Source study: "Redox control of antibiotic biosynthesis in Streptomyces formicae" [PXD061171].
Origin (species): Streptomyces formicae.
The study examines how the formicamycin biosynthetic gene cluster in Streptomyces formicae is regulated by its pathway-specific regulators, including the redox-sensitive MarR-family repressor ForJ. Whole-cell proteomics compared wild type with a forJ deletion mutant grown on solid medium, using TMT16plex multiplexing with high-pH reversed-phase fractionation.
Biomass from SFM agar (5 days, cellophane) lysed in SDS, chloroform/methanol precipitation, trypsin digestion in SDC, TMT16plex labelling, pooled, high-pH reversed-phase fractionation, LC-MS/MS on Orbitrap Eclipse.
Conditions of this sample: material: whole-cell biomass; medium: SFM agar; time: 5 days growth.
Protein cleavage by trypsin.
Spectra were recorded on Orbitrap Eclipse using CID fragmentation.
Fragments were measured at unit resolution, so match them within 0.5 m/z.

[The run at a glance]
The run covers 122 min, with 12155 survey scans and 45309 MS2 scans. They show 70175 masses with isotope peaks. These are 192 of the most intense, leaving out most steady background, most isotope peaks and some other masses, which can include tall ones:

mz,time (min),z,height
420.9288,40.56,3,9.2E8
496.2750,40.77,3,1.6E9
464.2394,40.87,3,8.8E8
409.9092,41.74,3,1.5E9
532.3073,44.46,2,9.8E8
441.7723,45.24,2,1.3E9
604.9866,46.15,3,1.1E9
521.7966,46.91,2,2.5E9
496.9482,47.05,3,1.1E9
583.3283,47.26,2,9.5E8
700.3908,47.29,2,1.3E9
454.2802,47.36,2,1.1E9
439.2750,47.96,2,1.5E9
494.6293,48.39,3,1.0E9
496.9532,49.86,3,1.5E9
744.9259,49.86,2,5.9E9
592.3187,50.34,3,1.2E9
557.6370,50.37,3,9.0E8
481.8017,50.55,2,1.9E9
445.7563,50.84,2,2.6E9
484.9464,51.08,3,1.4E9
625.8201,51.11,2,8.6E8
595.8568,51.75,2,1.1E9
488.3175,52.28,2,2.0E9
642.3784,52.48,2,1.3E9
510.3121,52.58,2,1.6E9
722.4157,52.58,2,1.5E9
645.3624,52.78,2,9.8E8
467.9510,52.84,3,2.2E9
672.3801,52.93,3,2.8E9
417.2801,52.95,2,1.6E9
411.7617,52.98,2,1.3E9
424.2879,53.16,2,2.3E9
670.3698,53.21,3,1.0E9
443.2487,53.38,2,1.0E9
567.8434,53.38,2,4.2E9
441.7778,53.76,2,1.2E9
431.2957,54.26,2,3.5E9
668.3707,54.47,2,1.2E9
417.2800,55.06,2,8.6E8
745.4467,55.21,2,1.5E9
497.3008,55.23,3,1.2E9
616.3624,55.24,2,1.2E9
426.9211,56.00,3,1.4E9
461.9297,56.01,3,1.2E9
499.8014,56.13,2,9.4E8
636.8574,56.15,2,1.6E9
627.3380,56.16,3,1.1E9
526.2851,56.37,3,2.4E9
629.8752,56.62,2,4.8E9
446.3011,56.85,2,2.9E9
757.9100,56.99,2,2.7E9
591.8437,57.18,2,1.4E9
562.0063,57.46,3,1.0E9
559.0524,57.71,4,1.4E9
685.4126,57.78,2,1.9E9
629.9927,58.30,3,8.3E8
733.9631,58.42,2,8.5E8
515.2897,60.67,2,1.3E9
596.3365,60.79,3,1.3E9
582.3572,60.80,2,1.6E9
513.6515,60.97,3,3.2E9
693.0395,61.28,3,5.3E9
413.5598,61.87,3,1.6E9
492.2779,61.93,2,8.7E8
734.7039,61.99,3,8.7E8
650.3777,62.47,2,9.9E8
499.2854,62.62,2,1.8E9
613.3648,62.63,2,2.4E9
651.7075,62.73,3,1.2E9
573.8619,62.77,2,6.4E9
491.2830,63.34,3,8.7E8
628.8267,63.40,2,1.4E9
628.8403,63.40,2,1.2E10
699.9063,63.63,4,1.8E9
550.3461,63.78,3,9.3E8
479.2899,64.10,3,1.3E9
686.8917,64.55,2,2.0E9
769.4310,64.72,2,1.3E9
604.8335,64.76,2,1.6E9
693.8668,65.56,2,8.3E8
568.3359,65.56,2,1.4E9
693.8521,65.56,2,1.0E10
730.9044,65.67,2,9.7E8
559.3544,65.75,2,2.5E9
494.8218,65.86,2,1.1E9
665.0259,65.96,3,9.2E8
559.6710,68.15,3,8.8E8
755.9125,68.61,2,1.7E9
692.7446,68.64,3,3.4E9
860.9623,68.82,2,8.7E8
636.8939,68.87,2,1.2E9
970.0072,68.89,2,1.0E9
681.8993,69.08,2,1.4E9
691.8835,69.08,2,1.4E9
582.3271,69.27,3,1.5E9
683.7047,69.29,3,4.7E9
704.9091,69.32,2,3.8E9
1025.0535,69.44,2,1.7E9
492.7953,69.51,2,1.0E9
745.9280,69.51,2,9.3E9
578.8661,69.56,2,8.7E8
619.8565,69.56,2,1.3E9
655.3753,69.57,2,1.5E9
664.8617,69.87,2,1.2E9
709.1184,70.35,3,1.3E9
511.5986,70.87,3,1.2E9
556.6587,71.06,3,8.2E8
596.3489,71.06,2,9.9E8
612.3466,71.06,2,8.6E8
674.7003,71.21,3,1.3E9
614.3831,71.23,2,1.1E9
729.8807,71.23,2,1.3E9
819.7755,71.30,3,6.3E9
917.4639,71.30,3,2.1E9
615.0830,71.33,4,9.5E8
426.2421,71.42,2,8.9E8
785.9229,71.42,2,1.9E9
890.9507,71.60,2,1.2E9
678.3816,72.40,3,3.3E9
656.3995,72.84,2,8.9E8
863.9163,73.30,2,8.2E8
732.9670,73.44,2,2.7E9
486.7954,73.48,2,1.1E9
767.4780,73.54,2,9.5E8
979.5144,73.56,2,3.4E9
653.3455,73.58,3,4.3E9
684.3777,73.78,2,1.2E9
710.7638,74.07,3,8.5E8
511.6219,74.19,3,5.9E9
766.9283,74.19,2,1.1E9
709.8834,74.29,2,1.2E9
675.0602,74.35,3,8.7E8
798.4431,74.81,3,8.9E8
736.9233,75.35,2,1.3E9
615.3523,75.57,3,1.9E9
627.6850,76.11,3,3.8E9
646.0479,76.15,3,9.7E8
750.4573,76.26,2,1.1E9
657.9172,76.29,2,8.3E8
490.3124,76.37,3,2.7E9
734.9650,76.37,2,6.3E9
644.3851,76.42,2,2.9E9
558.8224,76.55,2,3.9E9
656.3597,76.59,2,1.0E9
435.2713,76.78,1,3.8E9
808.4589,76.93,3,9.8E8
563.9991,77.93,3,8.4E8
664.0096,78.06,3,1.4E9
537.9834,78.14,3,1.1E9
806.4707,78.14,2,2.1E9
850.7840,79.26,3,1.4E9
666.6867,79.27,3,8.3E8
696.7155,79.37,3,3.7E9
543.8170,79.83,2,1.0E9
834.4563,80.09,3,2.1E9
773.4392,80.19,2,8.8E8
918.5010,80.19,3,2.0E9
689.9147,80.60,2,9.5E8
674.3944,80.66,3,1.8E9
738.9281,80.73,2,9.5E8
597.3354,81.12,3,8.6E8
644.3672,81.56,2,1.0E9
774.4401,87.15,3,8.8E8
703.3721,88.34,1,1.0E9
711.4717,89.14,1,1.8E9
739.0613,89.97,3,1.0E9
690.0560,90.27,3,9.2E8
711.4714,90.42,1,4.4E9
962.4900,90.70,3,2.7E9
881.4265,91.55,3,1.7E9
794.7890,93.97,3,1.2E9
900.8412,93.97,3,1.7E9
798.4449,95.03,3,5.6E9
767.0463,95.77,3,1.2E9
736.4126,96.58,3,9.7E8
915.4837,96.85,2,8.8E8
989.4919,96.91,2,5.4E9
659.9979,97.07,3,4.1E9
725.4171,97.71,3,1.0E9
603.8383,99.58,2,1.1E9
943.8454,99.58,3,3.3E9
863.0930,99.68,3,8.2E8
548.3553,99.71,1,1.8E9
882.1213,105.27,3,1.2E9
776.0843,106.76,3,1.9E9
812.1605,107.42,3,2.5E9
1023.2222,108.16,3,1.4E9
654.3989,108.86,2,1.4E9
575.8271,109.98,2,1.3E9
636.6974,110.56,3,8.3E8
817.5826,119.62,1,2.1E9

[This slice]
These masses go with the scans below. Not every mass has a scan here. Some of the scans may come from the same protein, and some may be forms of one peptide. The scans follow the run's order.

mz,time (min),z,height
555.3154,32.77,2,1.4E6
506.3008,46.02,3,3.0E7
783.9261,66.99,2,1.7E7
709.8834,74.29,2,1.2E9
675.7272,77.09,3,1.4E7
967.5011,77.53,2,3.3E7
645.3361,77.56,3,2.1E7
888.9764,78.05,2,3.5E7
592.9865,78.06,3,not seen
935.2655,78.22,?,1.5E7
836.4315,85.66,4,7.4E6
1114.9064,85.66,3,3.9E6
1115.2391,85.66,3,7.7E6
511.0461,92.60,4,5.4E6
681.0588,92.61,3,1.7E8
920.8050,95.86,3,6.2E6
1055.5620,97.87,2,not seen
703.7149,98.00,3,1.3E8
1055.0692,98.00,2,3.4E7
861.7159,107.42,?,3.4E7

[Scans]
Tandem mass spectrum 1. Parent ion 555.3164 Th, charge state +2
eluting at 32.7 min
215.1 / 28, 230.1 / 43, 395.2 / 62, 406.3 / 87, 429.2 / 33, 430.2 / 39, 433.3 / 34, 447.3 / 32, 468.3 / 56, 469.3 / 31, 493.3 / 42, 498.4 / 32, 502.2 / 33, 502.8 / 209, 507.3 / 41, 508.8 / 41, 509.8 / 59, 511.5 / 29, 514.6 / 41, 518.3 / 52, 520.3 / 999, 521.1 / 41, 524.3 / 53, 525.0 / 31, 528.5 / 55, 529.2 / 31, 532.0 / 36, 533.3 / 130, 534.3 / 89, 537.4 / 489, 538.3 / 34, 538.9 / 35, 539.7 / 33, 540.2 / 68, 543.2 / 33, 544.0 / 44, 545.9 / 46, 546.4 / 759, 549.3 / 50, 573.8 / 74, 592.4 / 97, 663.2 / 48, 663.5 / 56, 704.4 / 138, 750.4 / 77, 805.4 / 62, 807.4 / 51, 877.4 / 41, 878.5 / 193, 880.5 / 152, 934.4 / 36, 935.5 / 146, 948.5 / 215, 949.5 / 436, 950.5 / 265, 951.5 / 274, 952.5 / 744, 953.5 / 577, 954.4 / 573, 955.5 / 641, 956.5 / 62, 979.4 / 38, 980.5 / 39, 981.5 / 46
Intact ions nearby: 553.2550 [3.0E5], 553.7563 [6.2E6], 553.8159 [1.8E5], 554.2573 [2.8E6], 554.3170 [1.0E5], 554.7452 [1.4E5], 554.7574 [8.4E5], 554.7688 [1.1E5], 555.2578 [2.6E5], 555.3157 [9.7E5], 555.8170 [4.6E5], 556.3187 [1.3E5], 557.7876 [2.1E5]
Interpreted peaks: y5 (447.3); y6 +A (518.3); y8 +SV (704.4); b1 +[TMTpro]-T (406.3); b2 +S (493.3); b3 +V (592.4); b4 +A (663.5); b5 +S (750.4); b6 +G (807.4); b7 +A (878.5); b8 +G (935.5); y5-H2O (429.2); prec-H2O^2 (546.4)
Assignment: [TMTpro]-TSVASGAGR
How sure: 0.90
Source protein: Transcriptional regulator, TetR family (KY5_3852, A0A291QAP1)

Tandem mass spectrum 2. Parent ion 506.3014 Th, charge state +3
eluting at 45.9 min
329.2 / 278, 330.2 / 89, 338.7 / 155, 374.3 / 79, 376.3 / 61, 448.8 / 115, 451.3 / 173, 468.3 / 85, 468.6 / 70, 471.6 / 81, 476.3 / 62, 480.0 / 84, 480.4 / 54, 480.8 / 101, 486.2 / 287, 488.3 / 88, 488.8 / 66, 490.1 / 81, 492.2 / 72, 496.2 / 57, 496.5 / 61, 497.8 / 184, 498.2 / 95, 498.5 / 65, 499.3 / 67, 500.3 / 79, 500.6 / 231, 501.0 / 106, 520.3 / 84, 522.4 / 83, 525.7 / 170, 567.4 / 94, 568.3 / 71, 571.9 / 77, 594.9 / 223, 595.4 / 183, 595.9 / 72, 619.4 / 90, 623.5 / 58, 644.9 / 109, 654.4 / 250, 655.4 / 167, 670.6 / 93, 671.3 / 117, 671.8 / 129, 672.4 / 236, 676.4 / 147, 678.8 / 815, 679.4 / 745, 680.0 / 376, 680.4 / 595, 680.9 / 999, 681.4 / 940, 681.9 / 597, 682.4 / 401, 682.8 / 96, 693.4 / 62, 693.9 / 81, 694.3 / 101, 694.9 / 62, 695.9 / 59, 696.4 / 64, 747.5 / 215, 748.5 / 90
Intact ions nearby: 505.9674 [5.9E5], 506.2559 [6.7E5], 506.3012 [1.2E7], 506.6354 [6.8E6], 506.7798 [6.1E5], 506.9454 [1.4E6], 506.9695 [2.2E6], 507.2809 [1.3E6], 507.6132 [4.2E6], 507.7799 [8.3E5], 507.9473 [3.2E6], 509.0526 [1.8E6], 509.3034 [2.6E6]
Interpreted peaks: y3 +PGR (329.2); y6 +SVR (671.3); b1 +[TMTpro]-A (376.3); b3 +GS (520.3); b4 +V (619.4); b5 +G (676.4); b6 +A (747.5); b6^2 (374.3); b10^2 (594.9); b12^2 +PG (671.8); y4-NH3 (468.3); a3 (492.2); prec-H2O^3 (500.6); b6 isotope (748.5)
Assignment: [TMTpro]-AGSVGAVSVRPGR
How sure: 0.90
Source protein: SWF/SNF family helicase (KY5_0551, A0A291Q1G8)

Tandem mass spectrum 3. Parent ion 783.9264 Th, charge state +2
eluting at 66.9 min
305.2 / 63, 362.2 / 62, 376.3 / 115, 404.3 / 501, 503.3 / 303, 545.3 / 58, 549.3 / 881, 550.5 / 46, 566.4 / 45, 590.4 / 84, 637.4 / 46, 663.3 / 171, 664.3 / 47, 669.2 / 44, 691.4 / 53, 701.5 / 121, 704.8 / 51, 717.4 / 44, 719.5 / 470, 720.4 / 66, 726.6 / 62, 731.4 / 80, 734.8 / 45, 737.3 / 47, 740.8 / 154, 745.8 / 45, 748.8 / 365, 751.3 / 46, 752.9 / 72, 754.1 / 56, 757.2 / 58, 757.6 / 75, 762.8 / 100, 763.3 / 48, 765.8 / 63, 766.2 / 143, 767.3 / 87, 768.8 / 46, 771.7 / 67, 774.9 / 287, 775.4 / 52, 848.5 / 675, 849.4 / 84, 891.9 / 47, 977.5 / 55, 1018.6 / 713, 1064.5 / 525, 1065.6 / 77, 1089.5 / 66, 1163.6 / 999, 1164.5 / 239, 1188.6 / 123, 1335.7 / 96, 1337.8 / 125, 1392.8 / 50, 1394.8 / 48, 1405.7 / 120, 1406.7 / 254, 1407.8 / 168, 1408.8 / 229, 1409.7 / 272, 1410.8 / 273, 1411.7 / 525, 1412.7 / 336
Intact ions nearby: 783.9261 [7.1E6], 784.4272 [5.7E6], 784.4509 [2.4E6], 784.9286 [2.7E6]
Interpreted peaks: y5 (549.3); y7 +SD (751.3); y8 +P (848.5); y9 +E (977.5); y10 +S (1064.5); y11 +V (1163.6); b1 +[TMTpro]-V (404.3); b2 +V (503.3); b3 +S (590.4); b4 +E (719.5); b7 +PSD (1018.6); b8 +A (1089.5); b9 +V (1188.6); b10 +F (1335.7); b11 +G (1392.8); y3-NH3 (362.2); b4-H2O (701.5); a1 (376.3); a4 (691.4); prec-H2O^2 (774.9); y5 isotope (550.5); b4 isotope (720.4); y8 isotope (849.4); y10 isotope (1065.6); y11 isotope (1164.5)
Assignment: [TMTpro]-VVSEPSDAVFGR
How sure: 0.99
Source protein: EhpR (KY5_7506c, A0A291QM15)

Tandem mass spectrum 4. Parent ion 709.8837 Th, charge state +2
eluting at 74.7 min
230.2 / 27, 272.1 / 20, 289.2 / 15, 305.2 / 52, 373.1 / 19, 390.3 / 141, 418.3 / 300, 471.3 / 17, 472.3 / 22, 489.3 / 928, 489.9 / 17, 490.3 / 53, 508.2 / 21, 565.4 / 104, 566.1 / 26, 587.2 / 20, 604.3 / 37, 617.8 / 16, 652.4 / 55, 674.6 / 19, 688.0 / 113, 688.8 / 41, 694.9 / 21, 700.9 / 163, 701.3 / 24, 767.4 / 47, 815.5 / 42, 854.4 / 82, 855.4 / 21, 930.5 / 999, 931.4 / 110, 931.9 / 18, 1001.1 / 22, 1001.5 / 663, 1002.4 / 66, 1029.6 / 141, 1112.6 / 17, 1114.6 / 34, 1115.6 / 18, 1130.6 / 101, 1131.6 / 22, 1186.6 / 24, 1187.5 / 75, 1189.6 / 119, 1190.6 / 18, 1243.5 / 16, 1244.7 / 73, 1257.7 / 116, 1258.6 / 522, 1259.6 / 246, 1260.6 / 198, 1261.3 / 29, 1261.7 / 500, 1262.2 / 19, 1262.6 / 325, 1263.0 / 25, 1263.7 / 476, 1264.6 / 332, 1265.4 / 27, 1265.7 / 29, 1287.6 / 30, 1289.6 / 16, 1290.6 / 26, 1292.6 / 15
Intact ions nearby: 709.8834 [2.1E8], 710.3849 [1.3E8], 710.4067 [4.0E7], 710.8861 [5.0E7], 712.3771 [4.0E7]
Interpreted peaks: y3 +GGR (289.2); y5 +VT (489.3); y6 +D (604.3); y7 +Y (767.4); y8 +S (854.4); y9 +F (1001.5); b1 +[TMTpro]-I (418.3); b2 +F (565.4); b3 +S (652.4); b4 +Y (815.5); b5 +D (930.5); b6 +V (1029.6); b7 +T (1130.6); b8 +G (1187.5); b9 +G (1244.7); y3-NH3 (272.1); y5-H2O (471.3); y5-NH3 (472.3); a1 or y4 (390.3); prec-H2O^2 (700.9); y8 isotope (855.4); b5 isotope (931.4); y9 isotope (1002.4); b7 isotope (1131.6)
Assignment: [TMTpro]-IFSYDVTGGR
How sure: 0.99
Source protein: Proteasome subunit beta (prcB, A0A291Q4S4)

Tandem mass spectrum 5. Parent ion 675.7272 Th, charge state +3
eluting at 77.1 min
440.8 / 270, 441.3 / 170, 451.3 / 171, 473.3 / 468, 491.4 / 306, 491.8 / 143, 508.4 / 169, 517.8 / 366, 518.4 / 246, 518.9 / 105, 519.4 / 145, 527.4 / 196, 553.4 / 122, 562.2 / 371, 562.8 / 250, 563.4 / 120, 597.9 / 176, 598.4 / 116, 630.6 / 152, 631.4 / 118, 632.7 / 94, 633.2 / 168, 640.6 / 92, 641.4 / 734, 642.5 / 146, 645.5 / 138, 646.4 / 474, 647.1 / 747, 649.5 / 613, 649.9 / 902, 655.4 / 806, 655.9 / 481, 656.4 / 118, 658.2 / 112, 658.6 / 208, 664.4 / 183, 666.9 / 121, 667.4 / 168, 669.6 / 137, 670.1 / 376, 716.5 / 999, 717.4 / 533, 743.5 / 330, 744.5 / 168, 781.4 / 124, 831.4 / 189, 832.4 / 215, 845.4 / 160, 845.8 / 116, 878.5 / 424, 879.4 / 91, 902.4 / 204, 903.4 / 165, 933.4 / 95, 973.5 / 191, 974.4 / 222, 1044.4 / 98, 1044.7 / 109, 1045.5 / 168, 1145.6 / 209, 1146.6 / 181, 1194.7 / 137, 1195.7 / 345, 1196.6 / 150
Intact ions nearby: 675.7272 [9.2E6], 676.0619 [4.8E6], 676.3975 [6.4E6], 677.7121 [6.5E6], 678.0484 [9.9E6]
Interpreted peaks: y6 (716.5); y7 +D (831.4); y8 +A (902.4); y9 +A (973.5); y10 +A (1044.4); y11 +T (1145.6); b3 +[TMTpro]-VLL (630.6); b4 +L (743.5); b5^2 +H (440.8); b6^2 +T (491.4); b8^2 +AA (562.2); b9 +A (1194.7); b9^2 (597.9); b10^2 +D (655.4); b10-H2O^2 (646.4); prec-H2O^3 (670.1); y6 isotope (717.4); b4 isotope (744.5); y11 isotope (1146.6)
Assignment: [TMTpro]-VLLLHTAAADPETLTR
How sure: 0.99
Source protein: Sugar phosphate isomerase/epimerase (KY5_6936, A0A291QKF3)

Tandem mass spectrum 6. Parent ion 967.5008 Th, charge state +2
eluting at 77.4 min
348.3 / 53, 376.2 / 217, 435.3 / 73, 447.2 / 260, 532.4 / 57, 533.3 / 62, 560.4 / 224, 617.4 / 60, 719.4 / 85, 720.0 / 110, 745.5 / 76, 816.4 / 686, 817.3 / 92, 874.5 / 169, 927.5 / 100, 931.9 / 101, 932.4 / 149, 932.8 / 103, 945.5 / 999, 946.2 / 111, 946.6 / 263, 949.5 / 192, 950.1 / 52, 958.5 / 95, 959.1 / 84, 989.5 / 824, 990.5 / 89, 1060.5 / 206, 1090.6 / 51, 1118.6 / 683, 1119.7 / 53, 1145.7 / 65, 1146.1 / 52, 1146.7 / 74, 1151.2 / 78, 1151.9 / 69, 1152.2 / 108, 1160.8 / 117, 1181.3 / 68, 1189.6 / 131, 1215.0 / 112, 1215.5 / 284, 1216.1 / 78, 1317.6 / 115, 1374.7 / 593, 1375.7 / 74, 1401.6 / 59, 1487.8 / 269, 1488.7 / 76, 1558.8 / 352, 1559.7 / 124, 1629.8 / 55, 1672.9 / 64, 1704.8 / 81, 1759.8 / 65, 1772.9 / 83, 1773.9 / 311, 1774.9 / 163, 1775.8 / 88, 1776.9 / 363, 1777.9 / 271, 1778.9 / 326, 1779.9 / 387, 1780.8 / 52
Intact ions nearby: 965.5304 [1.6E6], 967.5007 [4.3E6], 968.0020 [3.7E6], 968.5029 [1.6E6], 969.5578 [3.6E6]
Interpreted peaks: y5 (533.3); y6 +W (719.4); y7 +P (816.4); y8 +E (945.5); y9 +D (1060.5); y10 +E (1189.6); y11 +Q (1317.6); y12 +G (1374.7); y13 +L (1487.8); y14 +A (1558.8); b1 +[TMTpro]-A (376.2); b2 +A (447.2); b3 +L (560.4); b4 +G (617.4); b5 +Q (745.5); b6 +E (874.5); b7 +D (989.5); b8 +E (1118.6); b9 +P (1215.5); b10 +W (1401.6); b11 +S (1488.7); b13 +AL (1672.9); b14 +S (1759.8); y8-H2O (927.5); a1 (348.3); a3 (532.4); a8 (1090.6); prec-H2O^2 (958.5); y7 isotope (817.3); b7 isotope (990.5); b8 isotope (1119.7); y12 isotope (1375.7)
Assignment: [TMTpro]-AALGQEDEPWSALSR
How sure: 0.99
Source protein: Transcriptional regulator, TetR family (KY5_3852, A0A291QAP1)

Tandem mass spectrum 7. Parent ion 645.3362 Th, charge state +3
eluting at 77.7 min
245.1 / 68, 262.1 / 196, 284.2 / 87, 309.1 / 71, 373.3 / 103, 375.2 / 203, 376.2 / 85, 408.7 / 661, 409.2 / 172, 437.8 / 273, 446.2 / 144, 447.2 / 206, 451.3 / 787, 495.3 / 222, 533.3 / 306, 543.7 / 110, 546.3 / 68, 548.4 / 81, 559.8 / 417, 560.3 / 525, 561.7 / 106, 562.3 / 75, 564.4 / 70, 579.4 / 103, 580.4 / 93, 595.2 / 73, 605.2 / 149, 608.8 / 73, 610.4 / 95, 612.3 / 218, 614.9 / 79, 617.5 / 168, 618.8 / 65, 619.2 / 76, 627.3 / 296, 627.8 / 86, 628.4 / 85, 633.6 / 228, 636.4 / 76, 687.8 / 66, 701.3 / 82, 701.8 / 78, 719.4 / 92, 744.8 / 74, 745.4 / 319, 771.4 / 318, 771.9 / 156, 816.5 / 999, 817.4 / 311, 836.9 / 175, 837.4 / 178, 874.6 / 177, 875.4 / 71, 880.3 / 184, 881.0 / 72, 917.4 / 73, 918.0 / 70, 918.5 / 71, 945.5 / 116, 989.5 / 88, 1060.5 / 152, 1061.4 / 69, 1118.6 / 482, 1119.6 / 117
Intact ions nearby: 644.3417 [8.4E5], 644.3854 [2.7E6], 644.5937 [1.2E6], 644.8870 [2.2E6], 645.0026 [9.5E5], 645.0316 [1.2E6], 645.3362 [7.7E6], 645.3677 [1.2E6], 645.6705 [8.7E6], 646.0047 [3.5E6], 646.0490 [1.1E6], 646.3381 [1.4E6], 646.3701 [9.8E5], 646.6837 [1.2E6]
The same neutral mass as scan 6, at another charge and at about the same time. Recurring here: that scan's b6, b7, b8, y5, y6, y7, y8 and y9.
Interpreted peaks: y2 +SR (262.1); y3 +L (375.2); y4 +A (446.2); y5 +S (533.3); y6 +W (719.4); y7 +P (816.5); y7^2 (408.7); y8 +E (945.5); y9 +D (1060.5); y10^2 +E (595.2); y12^2 +GQ (687.8); b2 +[TMTpro]-AA (447.2); b3 +L (560.3); b4 +G (617.5); b5 +Q (745.4); b6 +E (874.6); b7 +D (989.5); b7^2 (495.3); b8 +E (1118.6); b8^2 (559.8); b13^2 (837.4); b14^2 +S (880.3); y2-NH3 (245.1); b10^2 or y6-H2O (701.3); y7 isotope (817.4); b6 isotope (875.4); y9 isotope (1061.4); b8 isotope (1119.6)
Assignment: [TMTpro]-AALGQEDEPWSALSR
How sure: 0.99
Source protein: Transcriptional regulator, TetR family (KY5_3852, A0A291QAP1)

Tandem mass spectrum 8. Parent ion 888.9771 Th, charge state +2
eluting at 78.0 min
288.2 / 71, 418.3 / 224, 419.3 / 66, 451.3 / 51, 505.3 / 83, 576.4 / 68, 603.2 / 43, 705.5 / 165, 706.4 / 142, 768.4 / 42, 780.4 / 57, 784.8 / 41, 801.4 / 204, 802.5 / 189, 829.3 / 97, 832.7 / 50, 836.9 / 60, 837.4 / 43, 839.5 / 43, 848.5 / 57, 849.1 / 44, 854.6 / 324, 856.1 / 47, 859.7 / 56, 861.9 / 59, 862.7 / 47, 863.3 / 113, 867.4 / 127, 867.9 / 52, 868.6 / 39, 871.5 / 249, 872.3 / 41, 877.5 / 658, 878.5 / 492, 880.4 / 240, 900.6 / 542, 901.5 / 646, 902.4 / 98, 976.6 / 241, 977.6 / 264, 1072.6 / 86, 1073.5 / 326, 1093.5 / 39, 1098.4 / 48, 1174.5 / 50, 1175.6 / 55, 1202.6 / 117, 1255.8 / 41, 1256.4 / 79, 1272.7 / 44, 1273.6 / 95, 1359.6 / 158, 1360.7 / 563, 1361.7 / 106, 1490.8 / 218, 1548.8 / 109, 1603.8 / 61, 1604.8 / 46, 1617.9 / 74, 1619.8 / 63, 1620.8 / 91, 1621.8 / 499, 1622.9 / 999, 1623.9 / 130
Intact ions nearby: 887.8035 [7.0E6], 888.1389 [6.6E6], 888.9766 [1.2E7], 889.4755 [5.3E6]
Interpreted peaks: y2 +LR (288.2); y4 +WE (603.2); y6 +PT (801.4); y7 +V (900.6); y9 +GD (1072.6); y11 +AE (1272.7); y12 +S (1359.6); b1 +[TMTpro]-L (418.3); b2 +S (505.3); b3 +A (576.4); b4 +E (705.5); b6 +GD (877.5); b7 +V (976.6); b8 +P (1073.5); b9 +T (1174.5); b10 +W (1360.7); b1 isotope (419.3); b10 isotope (1361.7)
Assignment: [TMTpro]-LSAEGDVPTWELR
How sure: 0.99
Source protein: Sugar phosphate isomerase/epimerase (KY5_6936, A0A291QKF3)

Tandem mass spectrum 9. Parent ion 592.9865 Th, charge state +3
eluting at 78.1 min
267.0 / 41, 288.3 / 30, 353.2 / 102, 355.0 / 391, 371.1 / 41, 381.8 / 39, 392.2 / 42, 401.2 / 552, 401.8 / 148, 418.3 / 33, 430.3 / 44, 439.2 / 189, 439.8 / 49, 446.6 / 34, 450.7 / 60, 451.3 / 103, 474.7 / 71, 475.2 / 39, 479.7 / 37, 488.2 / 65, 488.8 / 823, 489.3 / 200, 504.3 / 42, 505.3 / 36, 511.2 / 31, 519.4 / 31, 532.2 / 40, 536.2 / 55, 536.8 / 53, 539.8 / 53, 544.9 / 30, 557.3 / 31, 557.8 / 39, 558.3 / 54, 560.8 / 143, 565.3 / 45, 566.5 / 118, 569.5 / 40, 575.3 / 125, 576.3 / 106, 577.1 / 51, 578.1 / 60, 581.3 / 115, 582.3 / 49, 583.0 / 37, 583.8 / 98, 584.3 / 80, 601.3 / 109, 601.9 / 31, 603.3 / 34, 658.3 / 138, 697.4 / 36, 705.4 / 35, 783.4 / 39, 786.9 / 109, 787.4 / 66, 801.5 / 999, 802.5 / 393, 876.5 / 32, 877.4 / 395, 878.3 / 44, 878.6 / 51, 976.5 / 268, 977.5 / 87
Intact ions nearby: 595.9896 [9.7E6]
The same neutral mass as scan 8, in a different charge state and at about the same time. The peaks in common include that scan's b1, b4, b6, b7, y2, y4 and y6.
Interpreted peaks: y2 +LR (288.3); y4 +WE (603.3); y6 +PT (801.5); y6^2 (401.2); y9^2 +GDV (536.8); y10^2 +E (601.3); b1 +[TMTpro]-L (418.3); b4 +SAE (705.4); b6 +GD (877.4); b6^2 (439.2); b7 +V (976.5); b7^2 (488.8); b4^2 or y5^2 (353.2); y6 isotope (802.5); b6 isotope (878.3); b7 isotope (977.5)
Assignment: [TMTpro]-LSAEGDVPTWELR
How sure: 0.99
Source protein: Sugar phosphate isomerase/epimerase (KY5_6936, A0A291QKF3)

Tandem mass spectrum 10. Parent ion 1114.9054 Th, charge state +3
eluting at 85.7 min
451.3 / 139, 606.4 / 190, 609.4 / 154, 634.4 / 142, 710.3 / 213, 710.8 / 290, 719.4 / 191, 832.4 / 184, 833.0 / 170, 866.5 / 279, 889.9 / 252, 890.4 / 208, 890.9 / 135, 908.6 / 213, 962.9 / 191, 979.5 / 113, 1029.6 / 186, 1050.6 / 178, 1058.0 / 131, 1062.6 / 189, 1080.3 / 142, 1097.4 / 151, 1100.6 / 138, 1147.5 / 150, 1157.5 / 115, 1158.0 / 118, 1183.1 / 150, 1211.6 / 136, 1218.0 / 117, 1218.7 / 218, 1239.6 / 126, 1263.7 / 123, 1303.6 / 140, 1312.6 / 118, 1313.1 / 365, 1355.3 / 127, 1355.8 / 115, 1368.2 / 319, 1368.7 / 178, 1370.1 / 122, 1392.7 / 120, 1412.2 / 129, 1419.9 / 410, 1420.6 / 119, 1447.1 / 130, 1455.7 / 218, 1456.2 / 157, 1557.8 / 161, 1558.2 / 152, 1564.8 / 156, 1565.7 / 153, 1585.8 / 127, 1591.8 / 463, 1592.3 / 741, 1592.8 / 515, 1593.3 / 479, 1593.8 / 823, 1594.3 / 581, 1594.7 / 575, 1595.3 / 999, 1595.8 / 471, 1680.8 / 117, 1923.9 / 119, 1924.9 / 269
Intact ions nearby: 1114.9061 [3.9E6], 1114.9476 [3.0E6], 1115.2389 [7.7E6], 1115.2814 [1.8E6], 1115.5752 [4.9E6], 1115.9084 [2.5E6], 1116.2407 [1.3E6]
Interpreted peaks: y1 +K[TMTpro] (451.3); y3 +SA (609.4); y6 +GLE (908.6); y7 +A (979.5); y8 +A (1050.6); y11 +AAA (1263.7); y12 +R (1419.9); y14^2 +ED (832.4); y15^2 +D (889.9); y20^2 (1158.0); y21^2 +Y (1239.6); y22^2 +F (1313.1); b3 +[TMTpro]-EAT (606.4); b4 +I (719.4); b5 +F (866.5); b6 +Y (1029.6); b9 +TVY (1392.7); b11 +GD (1564.8); b14 +DED (1923.9); b14^2 (962.9); b18^2 (1147.5); b19^2 +A (1183.1); b20^2 +A (1218.0); b8-H2O (1211.6); b11 isotope (1565.7)
Assignment: [TMTpro]-EATIFYTVYGDDEDRAAAAAGLESAK[TMTpro]
How sure: 0.99
Source protein: Ribosome-binding factor A (rbfA, A0A291QGN7)

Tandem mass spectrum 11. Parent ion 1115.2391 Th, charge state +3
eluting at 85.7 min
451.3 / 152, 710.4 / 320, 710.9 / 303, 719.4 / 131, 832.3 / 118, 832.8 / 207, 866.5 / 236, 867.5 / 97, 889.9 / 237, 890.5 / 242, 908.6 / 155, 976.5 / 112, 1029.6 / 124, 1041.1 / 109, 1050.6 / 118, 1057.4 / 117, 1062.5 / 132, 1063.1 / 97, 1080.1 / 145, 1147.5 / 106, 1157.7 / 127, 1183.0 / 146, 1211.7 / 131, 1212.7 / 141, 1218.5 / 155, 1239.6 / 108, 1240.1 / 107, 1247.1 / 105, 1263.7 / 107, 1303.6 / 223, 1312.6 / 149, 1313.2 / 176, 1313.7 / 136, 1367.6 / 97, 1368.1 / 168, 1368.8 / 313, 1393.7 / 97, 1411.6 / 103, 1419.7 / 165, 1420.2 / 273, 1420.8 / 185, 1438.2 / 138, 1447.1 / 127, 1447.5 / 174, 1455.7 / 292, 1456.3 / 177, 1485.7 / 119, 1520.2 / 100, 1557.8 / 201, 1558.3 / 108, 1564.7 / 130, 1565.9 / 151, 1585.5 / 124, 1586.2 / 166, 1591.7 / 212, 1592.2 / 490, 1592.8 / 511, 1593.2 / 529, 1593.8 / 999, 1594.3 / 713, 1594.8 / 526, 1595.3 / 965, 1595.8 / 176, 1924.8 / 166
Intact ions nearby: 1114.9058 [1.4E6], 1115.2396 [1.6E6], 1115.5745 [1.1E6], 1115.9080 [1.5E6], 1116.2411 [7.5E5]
Interpreted peaks: y1 +K[TMTpro] (451.3); y6 (908.6); y8 +AA (1050.6); y11 +AAA (1263.7); y12^2 +R (710.4); y14^2 +ED (832.8); y15^2 +D (889.9); y17^2 +GD (976.5); y18^2 +Y (1057.4); y20^2 +TV (1157.7); y22^2 +FY (1312.6); y23^2 +I (1368.8); y24^2 +T (1420.2); b4 (719.4); b5 +F (866.5); b6 +Y (1029.6); b11 (1564.7); b18^2 (1147.5); b19^2 +A (1183.0); b20^2 +A (1218.5); b21^2 +G (1247.1); b23^2 +LE (1368.1); b8-H2O (1211.7); b22^2 or y22-H2O^2 (1303.6); b5 isotope (867.5); b11 isotope (1565.9)
Assignment: [TMTpro]-EATIFYTVYGDDEDRAAAAAGLESAK[TMTpro] via the M+1 peak
How sure: 0.99
Source protein: Ribosome-binding factor A (rbfA, A0A291QGN7)

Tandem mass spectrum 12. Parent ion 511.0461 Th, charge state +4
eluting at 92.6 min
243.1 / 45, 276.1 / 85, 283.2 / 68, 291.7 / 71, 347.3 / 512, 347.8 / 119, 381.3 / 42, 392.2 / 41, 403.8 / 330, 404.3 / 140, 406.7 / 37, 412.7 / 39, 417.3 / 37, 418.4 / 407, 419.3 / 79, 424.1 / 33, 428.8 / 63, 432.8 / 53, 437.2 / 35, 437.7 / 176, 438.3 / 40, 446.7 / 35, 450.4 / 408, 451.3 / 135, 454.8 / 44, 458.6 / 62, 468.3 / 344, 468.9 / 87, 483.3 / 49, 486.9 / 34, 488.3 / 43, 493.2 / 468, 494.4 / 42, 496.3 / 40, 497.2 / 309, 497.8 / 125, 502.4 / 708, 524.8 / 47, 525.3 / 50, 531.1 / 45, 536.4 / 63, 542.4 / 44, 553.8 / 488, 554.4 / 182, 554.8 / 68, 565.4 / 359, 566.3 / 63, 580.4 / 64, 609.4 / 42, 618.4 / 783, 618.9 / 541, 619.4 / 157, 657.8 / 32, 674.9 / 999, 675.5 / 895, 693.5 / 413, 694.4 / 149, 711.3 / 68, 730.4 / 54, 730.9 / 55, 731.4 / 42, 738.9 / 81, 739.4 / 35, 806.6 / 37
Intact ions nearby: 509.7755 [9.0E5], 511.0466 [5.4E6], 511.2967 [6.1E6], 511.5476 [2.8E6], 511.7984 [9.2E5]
Interpreted peaks: y5^2 (497.2); y6^2 +L (553.8); y7^2 +E (618.4); y8^2 +L (674.9); y8^3 (450.4); y9^2 +Q (738.9); y9^3 (493.2); b1 +[TMTpro]-L (418.4); b2 +F (565.4); b3 +Q (693.5); b4 +L (806.6); b5^2 +E (468.3); b1 isotope (419.3); b2 isotope (566.3); b3 isotope (694.4)
Assignment: [TMTpro]-LFQLELEHFEK[TMTpro]
How sure: 0.99
Source protein: Proteasome subunit beta (prcB, A0A291Q4S4)

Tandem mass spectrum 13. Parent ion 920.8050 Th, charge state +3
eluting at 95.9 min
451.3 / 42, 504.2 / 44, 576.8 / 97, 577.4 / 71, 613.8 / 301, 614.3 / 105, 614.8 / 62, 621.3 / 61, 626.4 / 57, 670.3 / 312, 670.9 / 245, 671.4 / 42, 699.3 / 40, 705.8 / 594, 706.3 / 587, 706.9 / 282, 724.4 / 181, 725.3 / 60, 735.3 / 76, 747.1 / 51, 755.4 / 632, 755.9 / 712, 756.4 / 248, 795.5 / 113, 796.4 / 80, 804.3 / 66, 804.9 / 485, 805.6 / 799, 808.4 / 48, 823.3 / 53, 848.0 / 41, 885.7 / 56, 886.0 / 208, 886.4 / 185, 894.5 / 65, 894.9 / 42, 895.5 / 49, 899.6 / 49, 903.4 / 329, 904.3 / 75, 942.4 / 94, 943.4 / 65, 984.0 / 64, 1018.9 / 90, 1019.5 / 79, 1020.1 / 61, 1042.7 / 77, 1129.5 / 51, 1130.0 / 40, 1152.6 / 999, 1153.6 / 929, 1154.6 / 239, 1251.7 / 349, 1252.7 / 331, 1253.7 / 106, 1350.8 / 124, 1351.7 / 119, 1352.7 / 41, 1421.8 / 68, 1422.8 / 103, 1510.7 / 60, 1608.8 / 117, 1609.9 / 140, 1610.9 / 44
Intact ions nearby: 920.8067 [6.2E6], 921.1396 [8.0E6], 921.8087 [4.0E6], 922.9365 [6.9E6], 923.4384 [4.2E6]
Interpreted peaks: y4 (504.2); y6 +GY (724.4); y8 +FA (942.4); y10 +PL (1152.6); y10^2 (576.8); y11 +V (1251.7); y11^2 (626.4); y12 +V (1350.8); y13 +A (1421.8); b5 (823.3); b6 +A (894.5); b9^2 +M[Oxidation]QG (613.8); b11^2 +LA (705.8); b12^2 +V (755.4); b13 +V (1608.8); b13^2 (804.9); b17^2 (1018.9); y7 or a5 (795.5); y6 isotope (725.3); y8 isotope (943.4); y11 isotope (1252.7); y12 isotope (1351.7); b13 isotope (1609.9)
Assignment: [TMTpro]-SNLGM[Oxidation]AM[Oxidation]QGLAVVPLFAGYDVDR
How sure: 0.99
Source protein: Proteasome subunit beta (prcB, A0A291Q4S4)

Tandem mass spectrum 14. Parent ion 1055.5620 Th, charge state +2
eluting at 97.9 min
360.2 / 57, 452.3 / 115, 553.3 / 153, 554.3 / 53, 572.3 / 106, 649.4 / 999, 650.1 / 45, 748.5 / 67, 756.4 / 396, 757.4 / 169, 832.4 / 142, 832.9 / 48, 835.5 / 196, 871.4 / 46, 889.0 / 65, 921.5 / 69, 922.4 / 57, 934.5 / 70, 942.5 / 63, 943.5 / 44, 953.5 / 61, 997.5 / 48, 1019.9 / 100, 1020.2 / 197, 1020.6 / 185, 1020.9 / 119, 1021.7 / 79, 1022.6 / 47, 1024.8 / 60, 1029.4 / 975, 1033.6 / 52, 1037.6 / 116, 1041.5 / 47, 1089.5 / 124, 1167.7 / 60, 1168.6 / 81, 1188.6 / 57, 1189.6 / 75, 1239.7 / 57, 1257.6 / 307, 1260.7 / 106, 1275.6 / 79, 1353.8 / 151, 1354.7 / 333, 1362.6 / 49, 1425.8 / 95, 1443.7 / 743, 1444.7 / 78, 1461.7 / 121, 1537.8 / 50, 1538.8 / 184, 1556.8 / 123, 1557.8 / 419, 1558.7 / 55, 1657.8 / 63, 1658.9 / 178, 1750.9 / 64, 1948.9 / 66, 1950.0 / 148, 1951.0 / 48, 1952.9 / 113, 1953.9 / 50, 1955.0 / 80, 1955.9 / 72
Interpreted peaks: nothing assigned
Assignment: none found

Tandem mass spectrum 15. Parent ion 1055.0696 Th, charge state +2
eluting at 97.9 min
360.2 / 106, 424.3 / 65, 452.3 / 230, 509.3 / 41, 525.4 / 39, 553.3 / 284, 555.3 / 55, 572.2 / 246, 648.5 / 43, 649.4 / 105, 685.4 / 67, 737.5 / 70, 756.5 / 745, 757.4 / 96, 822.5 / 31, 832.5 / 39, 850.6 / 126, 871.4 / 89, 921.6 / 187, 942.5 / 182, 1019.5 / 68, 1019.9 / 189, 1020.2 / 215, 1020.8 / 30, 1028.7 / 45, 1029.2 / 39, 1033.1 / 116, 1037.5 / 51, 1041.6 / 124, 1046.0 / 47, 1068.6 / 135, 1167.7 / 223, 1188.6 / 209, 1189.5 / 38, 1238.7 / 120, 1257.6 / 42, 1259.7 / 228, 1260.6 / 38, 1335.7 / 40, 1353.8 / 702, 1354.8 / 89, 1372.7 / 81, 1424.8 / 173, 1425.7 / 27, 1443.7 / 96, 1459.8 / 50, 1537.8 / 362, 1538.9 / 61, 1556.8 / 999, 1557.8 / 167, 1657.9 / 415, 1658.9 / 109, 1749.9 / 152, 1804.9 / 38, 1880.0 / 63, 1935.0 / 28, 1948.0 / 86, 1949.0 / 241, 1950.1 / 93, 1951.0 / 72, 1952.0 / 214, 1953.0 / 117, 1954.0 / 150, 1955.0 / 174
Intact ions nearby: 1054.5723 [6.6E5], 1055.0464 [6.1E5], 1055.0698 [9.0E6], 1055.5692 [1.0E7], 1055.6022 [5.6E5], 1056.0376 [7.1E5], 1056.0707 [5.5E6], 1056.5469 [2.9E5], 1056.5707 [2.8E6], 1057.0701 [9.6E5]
Interpreted peaks: y3 +NAR (360.2); y5 +PD (572.2); y6 +L (685.4); y7 +A (756.5); y8 +D (871.4); y9 +A (942.5); y10 +V (1041.6); y11 +F (1188.6); y12 +A (1259.7); y13 +L (1372.7); y14 +S (1459.8); y15 +P (1556.8); y16 +T (1657.9); b1 +[TMTpro]-F (452.3); b2 +T (553.3); b4 +PS (737.5); b5 +L (850.6); b6 +A (921.6); b7 +F (1068.6); b8 +V (1167.7); b9 +A (1238.7); b10 +D (1353.8); b11 +A (1424.8); b12 +L (1537.8); b14 +PD (1749.9); b16 +NA (1935.0); y5-NH3 (555.3); b5-H2O (832.5); b10-H2O (1335.7); a1 (424.3); a2 (525.4); a5 (822.5); prec-H2O^2 (1046.0); y7 isotope (757.4); y11 isotope (1189.5); y12 isotope (1260.6); b10 isotope (1354.8); b11 isotope (1425.7); y15 isotope (1557.8); y16 isotope (1658.9)
Assignment: [TMTpro]-FTPSLAFVADALPDNAR
How sure: 0.99
Source protein: Ribosome-binding factor A (rbfA, A0A291QGN7)

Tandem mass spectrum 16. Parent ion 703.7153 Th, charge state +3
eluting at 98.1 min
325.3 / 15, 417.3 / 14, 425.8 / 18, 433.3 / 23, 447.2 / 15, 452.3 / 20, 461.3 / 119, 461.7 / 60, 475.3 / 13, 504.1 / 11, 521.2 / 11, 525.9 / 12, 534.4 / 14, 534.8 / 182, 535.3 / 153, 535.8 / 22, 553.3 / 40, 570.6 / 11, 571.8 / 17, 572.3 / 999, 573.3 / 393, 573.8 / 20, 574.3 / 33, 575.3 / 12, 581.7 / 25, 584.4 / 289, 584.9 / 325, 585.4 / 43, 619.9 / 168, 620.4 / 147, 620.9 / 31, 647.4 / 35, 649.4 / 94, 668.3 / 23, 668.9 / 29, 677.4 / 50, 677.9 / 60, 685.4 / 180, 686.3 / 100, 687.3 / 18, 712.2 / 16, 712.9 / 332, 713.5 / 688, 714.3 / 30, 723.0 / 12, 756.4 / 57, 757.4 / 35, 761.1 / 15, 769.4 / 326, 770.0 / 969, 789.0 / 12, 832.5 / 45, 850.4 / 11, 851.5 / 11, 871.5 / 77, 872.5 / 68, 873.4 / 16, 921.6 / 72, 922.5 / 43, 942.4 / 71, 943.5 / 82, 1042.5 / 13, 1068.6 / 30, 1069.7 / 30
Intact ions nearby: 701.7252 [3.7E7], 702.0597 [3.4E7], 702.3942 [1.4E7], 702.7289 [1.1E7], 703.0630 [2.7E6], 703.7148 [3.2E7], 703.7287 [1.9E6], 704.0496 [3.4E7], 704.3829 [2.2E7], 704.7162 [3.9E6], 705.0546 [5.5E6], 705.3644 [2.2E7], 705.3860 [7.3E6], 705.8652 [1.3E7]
Same neutral mass as scan 15, in a different charge state and at about the same time. Shared peaks include that scan's b2, b6, b7, y5, y6, y7, y8 and y9.
Interpreted peaks: y5 (572.3); y6 +L (685.4); y7 +A (756.4); y8 +D (871.5); y9 +A (942.4); b1 +[TMTpro]-F (452.3); b2 +T (553.3); b6 (921.6); b6^2 (461.3); b7 +F (1068.6); b7^2 (534.8); b8^2 +V (584.4); b9^2 +A (619.9); b10^2 +D (677.4); b11^2 +A (712.9); b12^2 +L (769.4); b2-H2O (535.3); b5-H2O (832.5); y5 isotope (573.3); y6 isotope (686.3); y7 isotope (757.4); b6 isotope (922.5)
Assignment: [TMTpro]-FTPSLAFVADALPDNAR
How sure: 0.99
Source protein: Ribosome-binding factor A (rbfA, A0A291QGN7)

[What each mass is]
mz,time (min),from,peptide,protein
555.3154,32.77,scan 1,[TMTpro]-TSVASGAGR,"Transcriptional regulator, TetR family (A0A291QAP1)"
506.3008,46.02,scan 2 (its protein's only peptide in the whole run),[TMTpro]-AGSVGAVSVRPGR,SWF/SNF family helicase (A0A291Q1G8) (rests on one peptide)
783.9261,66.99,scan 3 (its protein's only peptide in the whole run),[TMTpro]-VVSEPSDAVFGR,EhpR (A0A291QM15) (rests on one peptide)
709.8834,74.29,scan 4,[TMTpro]-IFSYDVTGGR,prcB
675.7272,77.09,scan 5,[TMTpro]-VLLLHTAAADPETLTR,Sugar phosphate isomerase/epimerase (A0A291QKF3)
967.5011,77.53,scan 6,[TMTpro]-AALGQEDEPWSALSR,"Transcriptional regulator, TetR family (A0A291QAP1)"
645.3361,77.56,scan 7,[TMTpro]-AALGQEDEPWSALSR,"Transcriptional regulator, TetR family (A0A291QAP1)"
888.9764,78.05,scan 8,[TMTpro]-LSAEGDVPTWELR,Sugar phosphate isomerase/epimerase (A0A291QKF3)
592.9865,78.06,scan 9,[TMTpro]-LSAEGDVPTWELR,Sugar phosphate isomerase/epimerase (A0A291QKF3)
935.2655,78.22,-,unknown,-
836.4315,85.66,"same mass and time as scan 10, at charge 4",[TMTpro]-EATIFYTVYGDDEDRAAAAAGLESAK[TMTpro],rbfA
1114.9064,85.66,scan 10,[TMTpro]-EATIFYTVYGDDEDRAAAAAGLESAK[TMTpro],rbfA
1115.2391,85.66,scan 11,[TMTpro]-EATIFYTVYGDDEDRAAAAAGLESAK[TMTpro] via the M+1 peak,rbfA
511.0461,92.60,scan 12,[TMTpro]-LFQLELEHFEK[TMTpro],prcB
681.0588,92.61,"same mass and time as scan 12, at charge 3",[TMTpro]-LFQLELEHFEK[TMTpro],prcB
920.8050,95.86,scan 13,[TMTpro]-SNLGM[Oxidation]AM[Oxidation]QGLAVVPLFAGYDVDR,prcB
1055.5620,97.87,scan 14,unknown,-
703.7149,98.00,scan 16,[TMTpro]-FTPSLAFVADALPDNAR,rbfA
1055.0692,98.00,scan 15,[TMTpro]-FTPSLAFVADALPDNAR,rbfA
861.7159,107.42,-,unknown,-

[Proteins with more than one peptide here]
- Scans 1, 6 and 7: 2 peptides of Transcriptional regulator, TetR family (KY5_3852, A0A291QAP1). These scans cover residues 80-94 and 98-106 of its 232 residues.
- Scans 4, 12 and 13: 3 peptides of Proteasome subunit beta (prcB, A0A291Q4S4). These scans cover residues 88-98, 119-141 and 146-155 of its 258 residues.
- Scans 5, 8 and 9: 2 peptides of Sugar phosphate isomerase/epimerase (KY5_6936, A0A291QKF3). These scans cover residues 47-59 and 77-92 of its 220 residues.
- Scans 10, 11, 15 and 16: 2 peptides of Ribosome-binding factor A (rbfA, A0A291QGN7). These scans cover residues 48-73 and 88-104 of its 149 residues.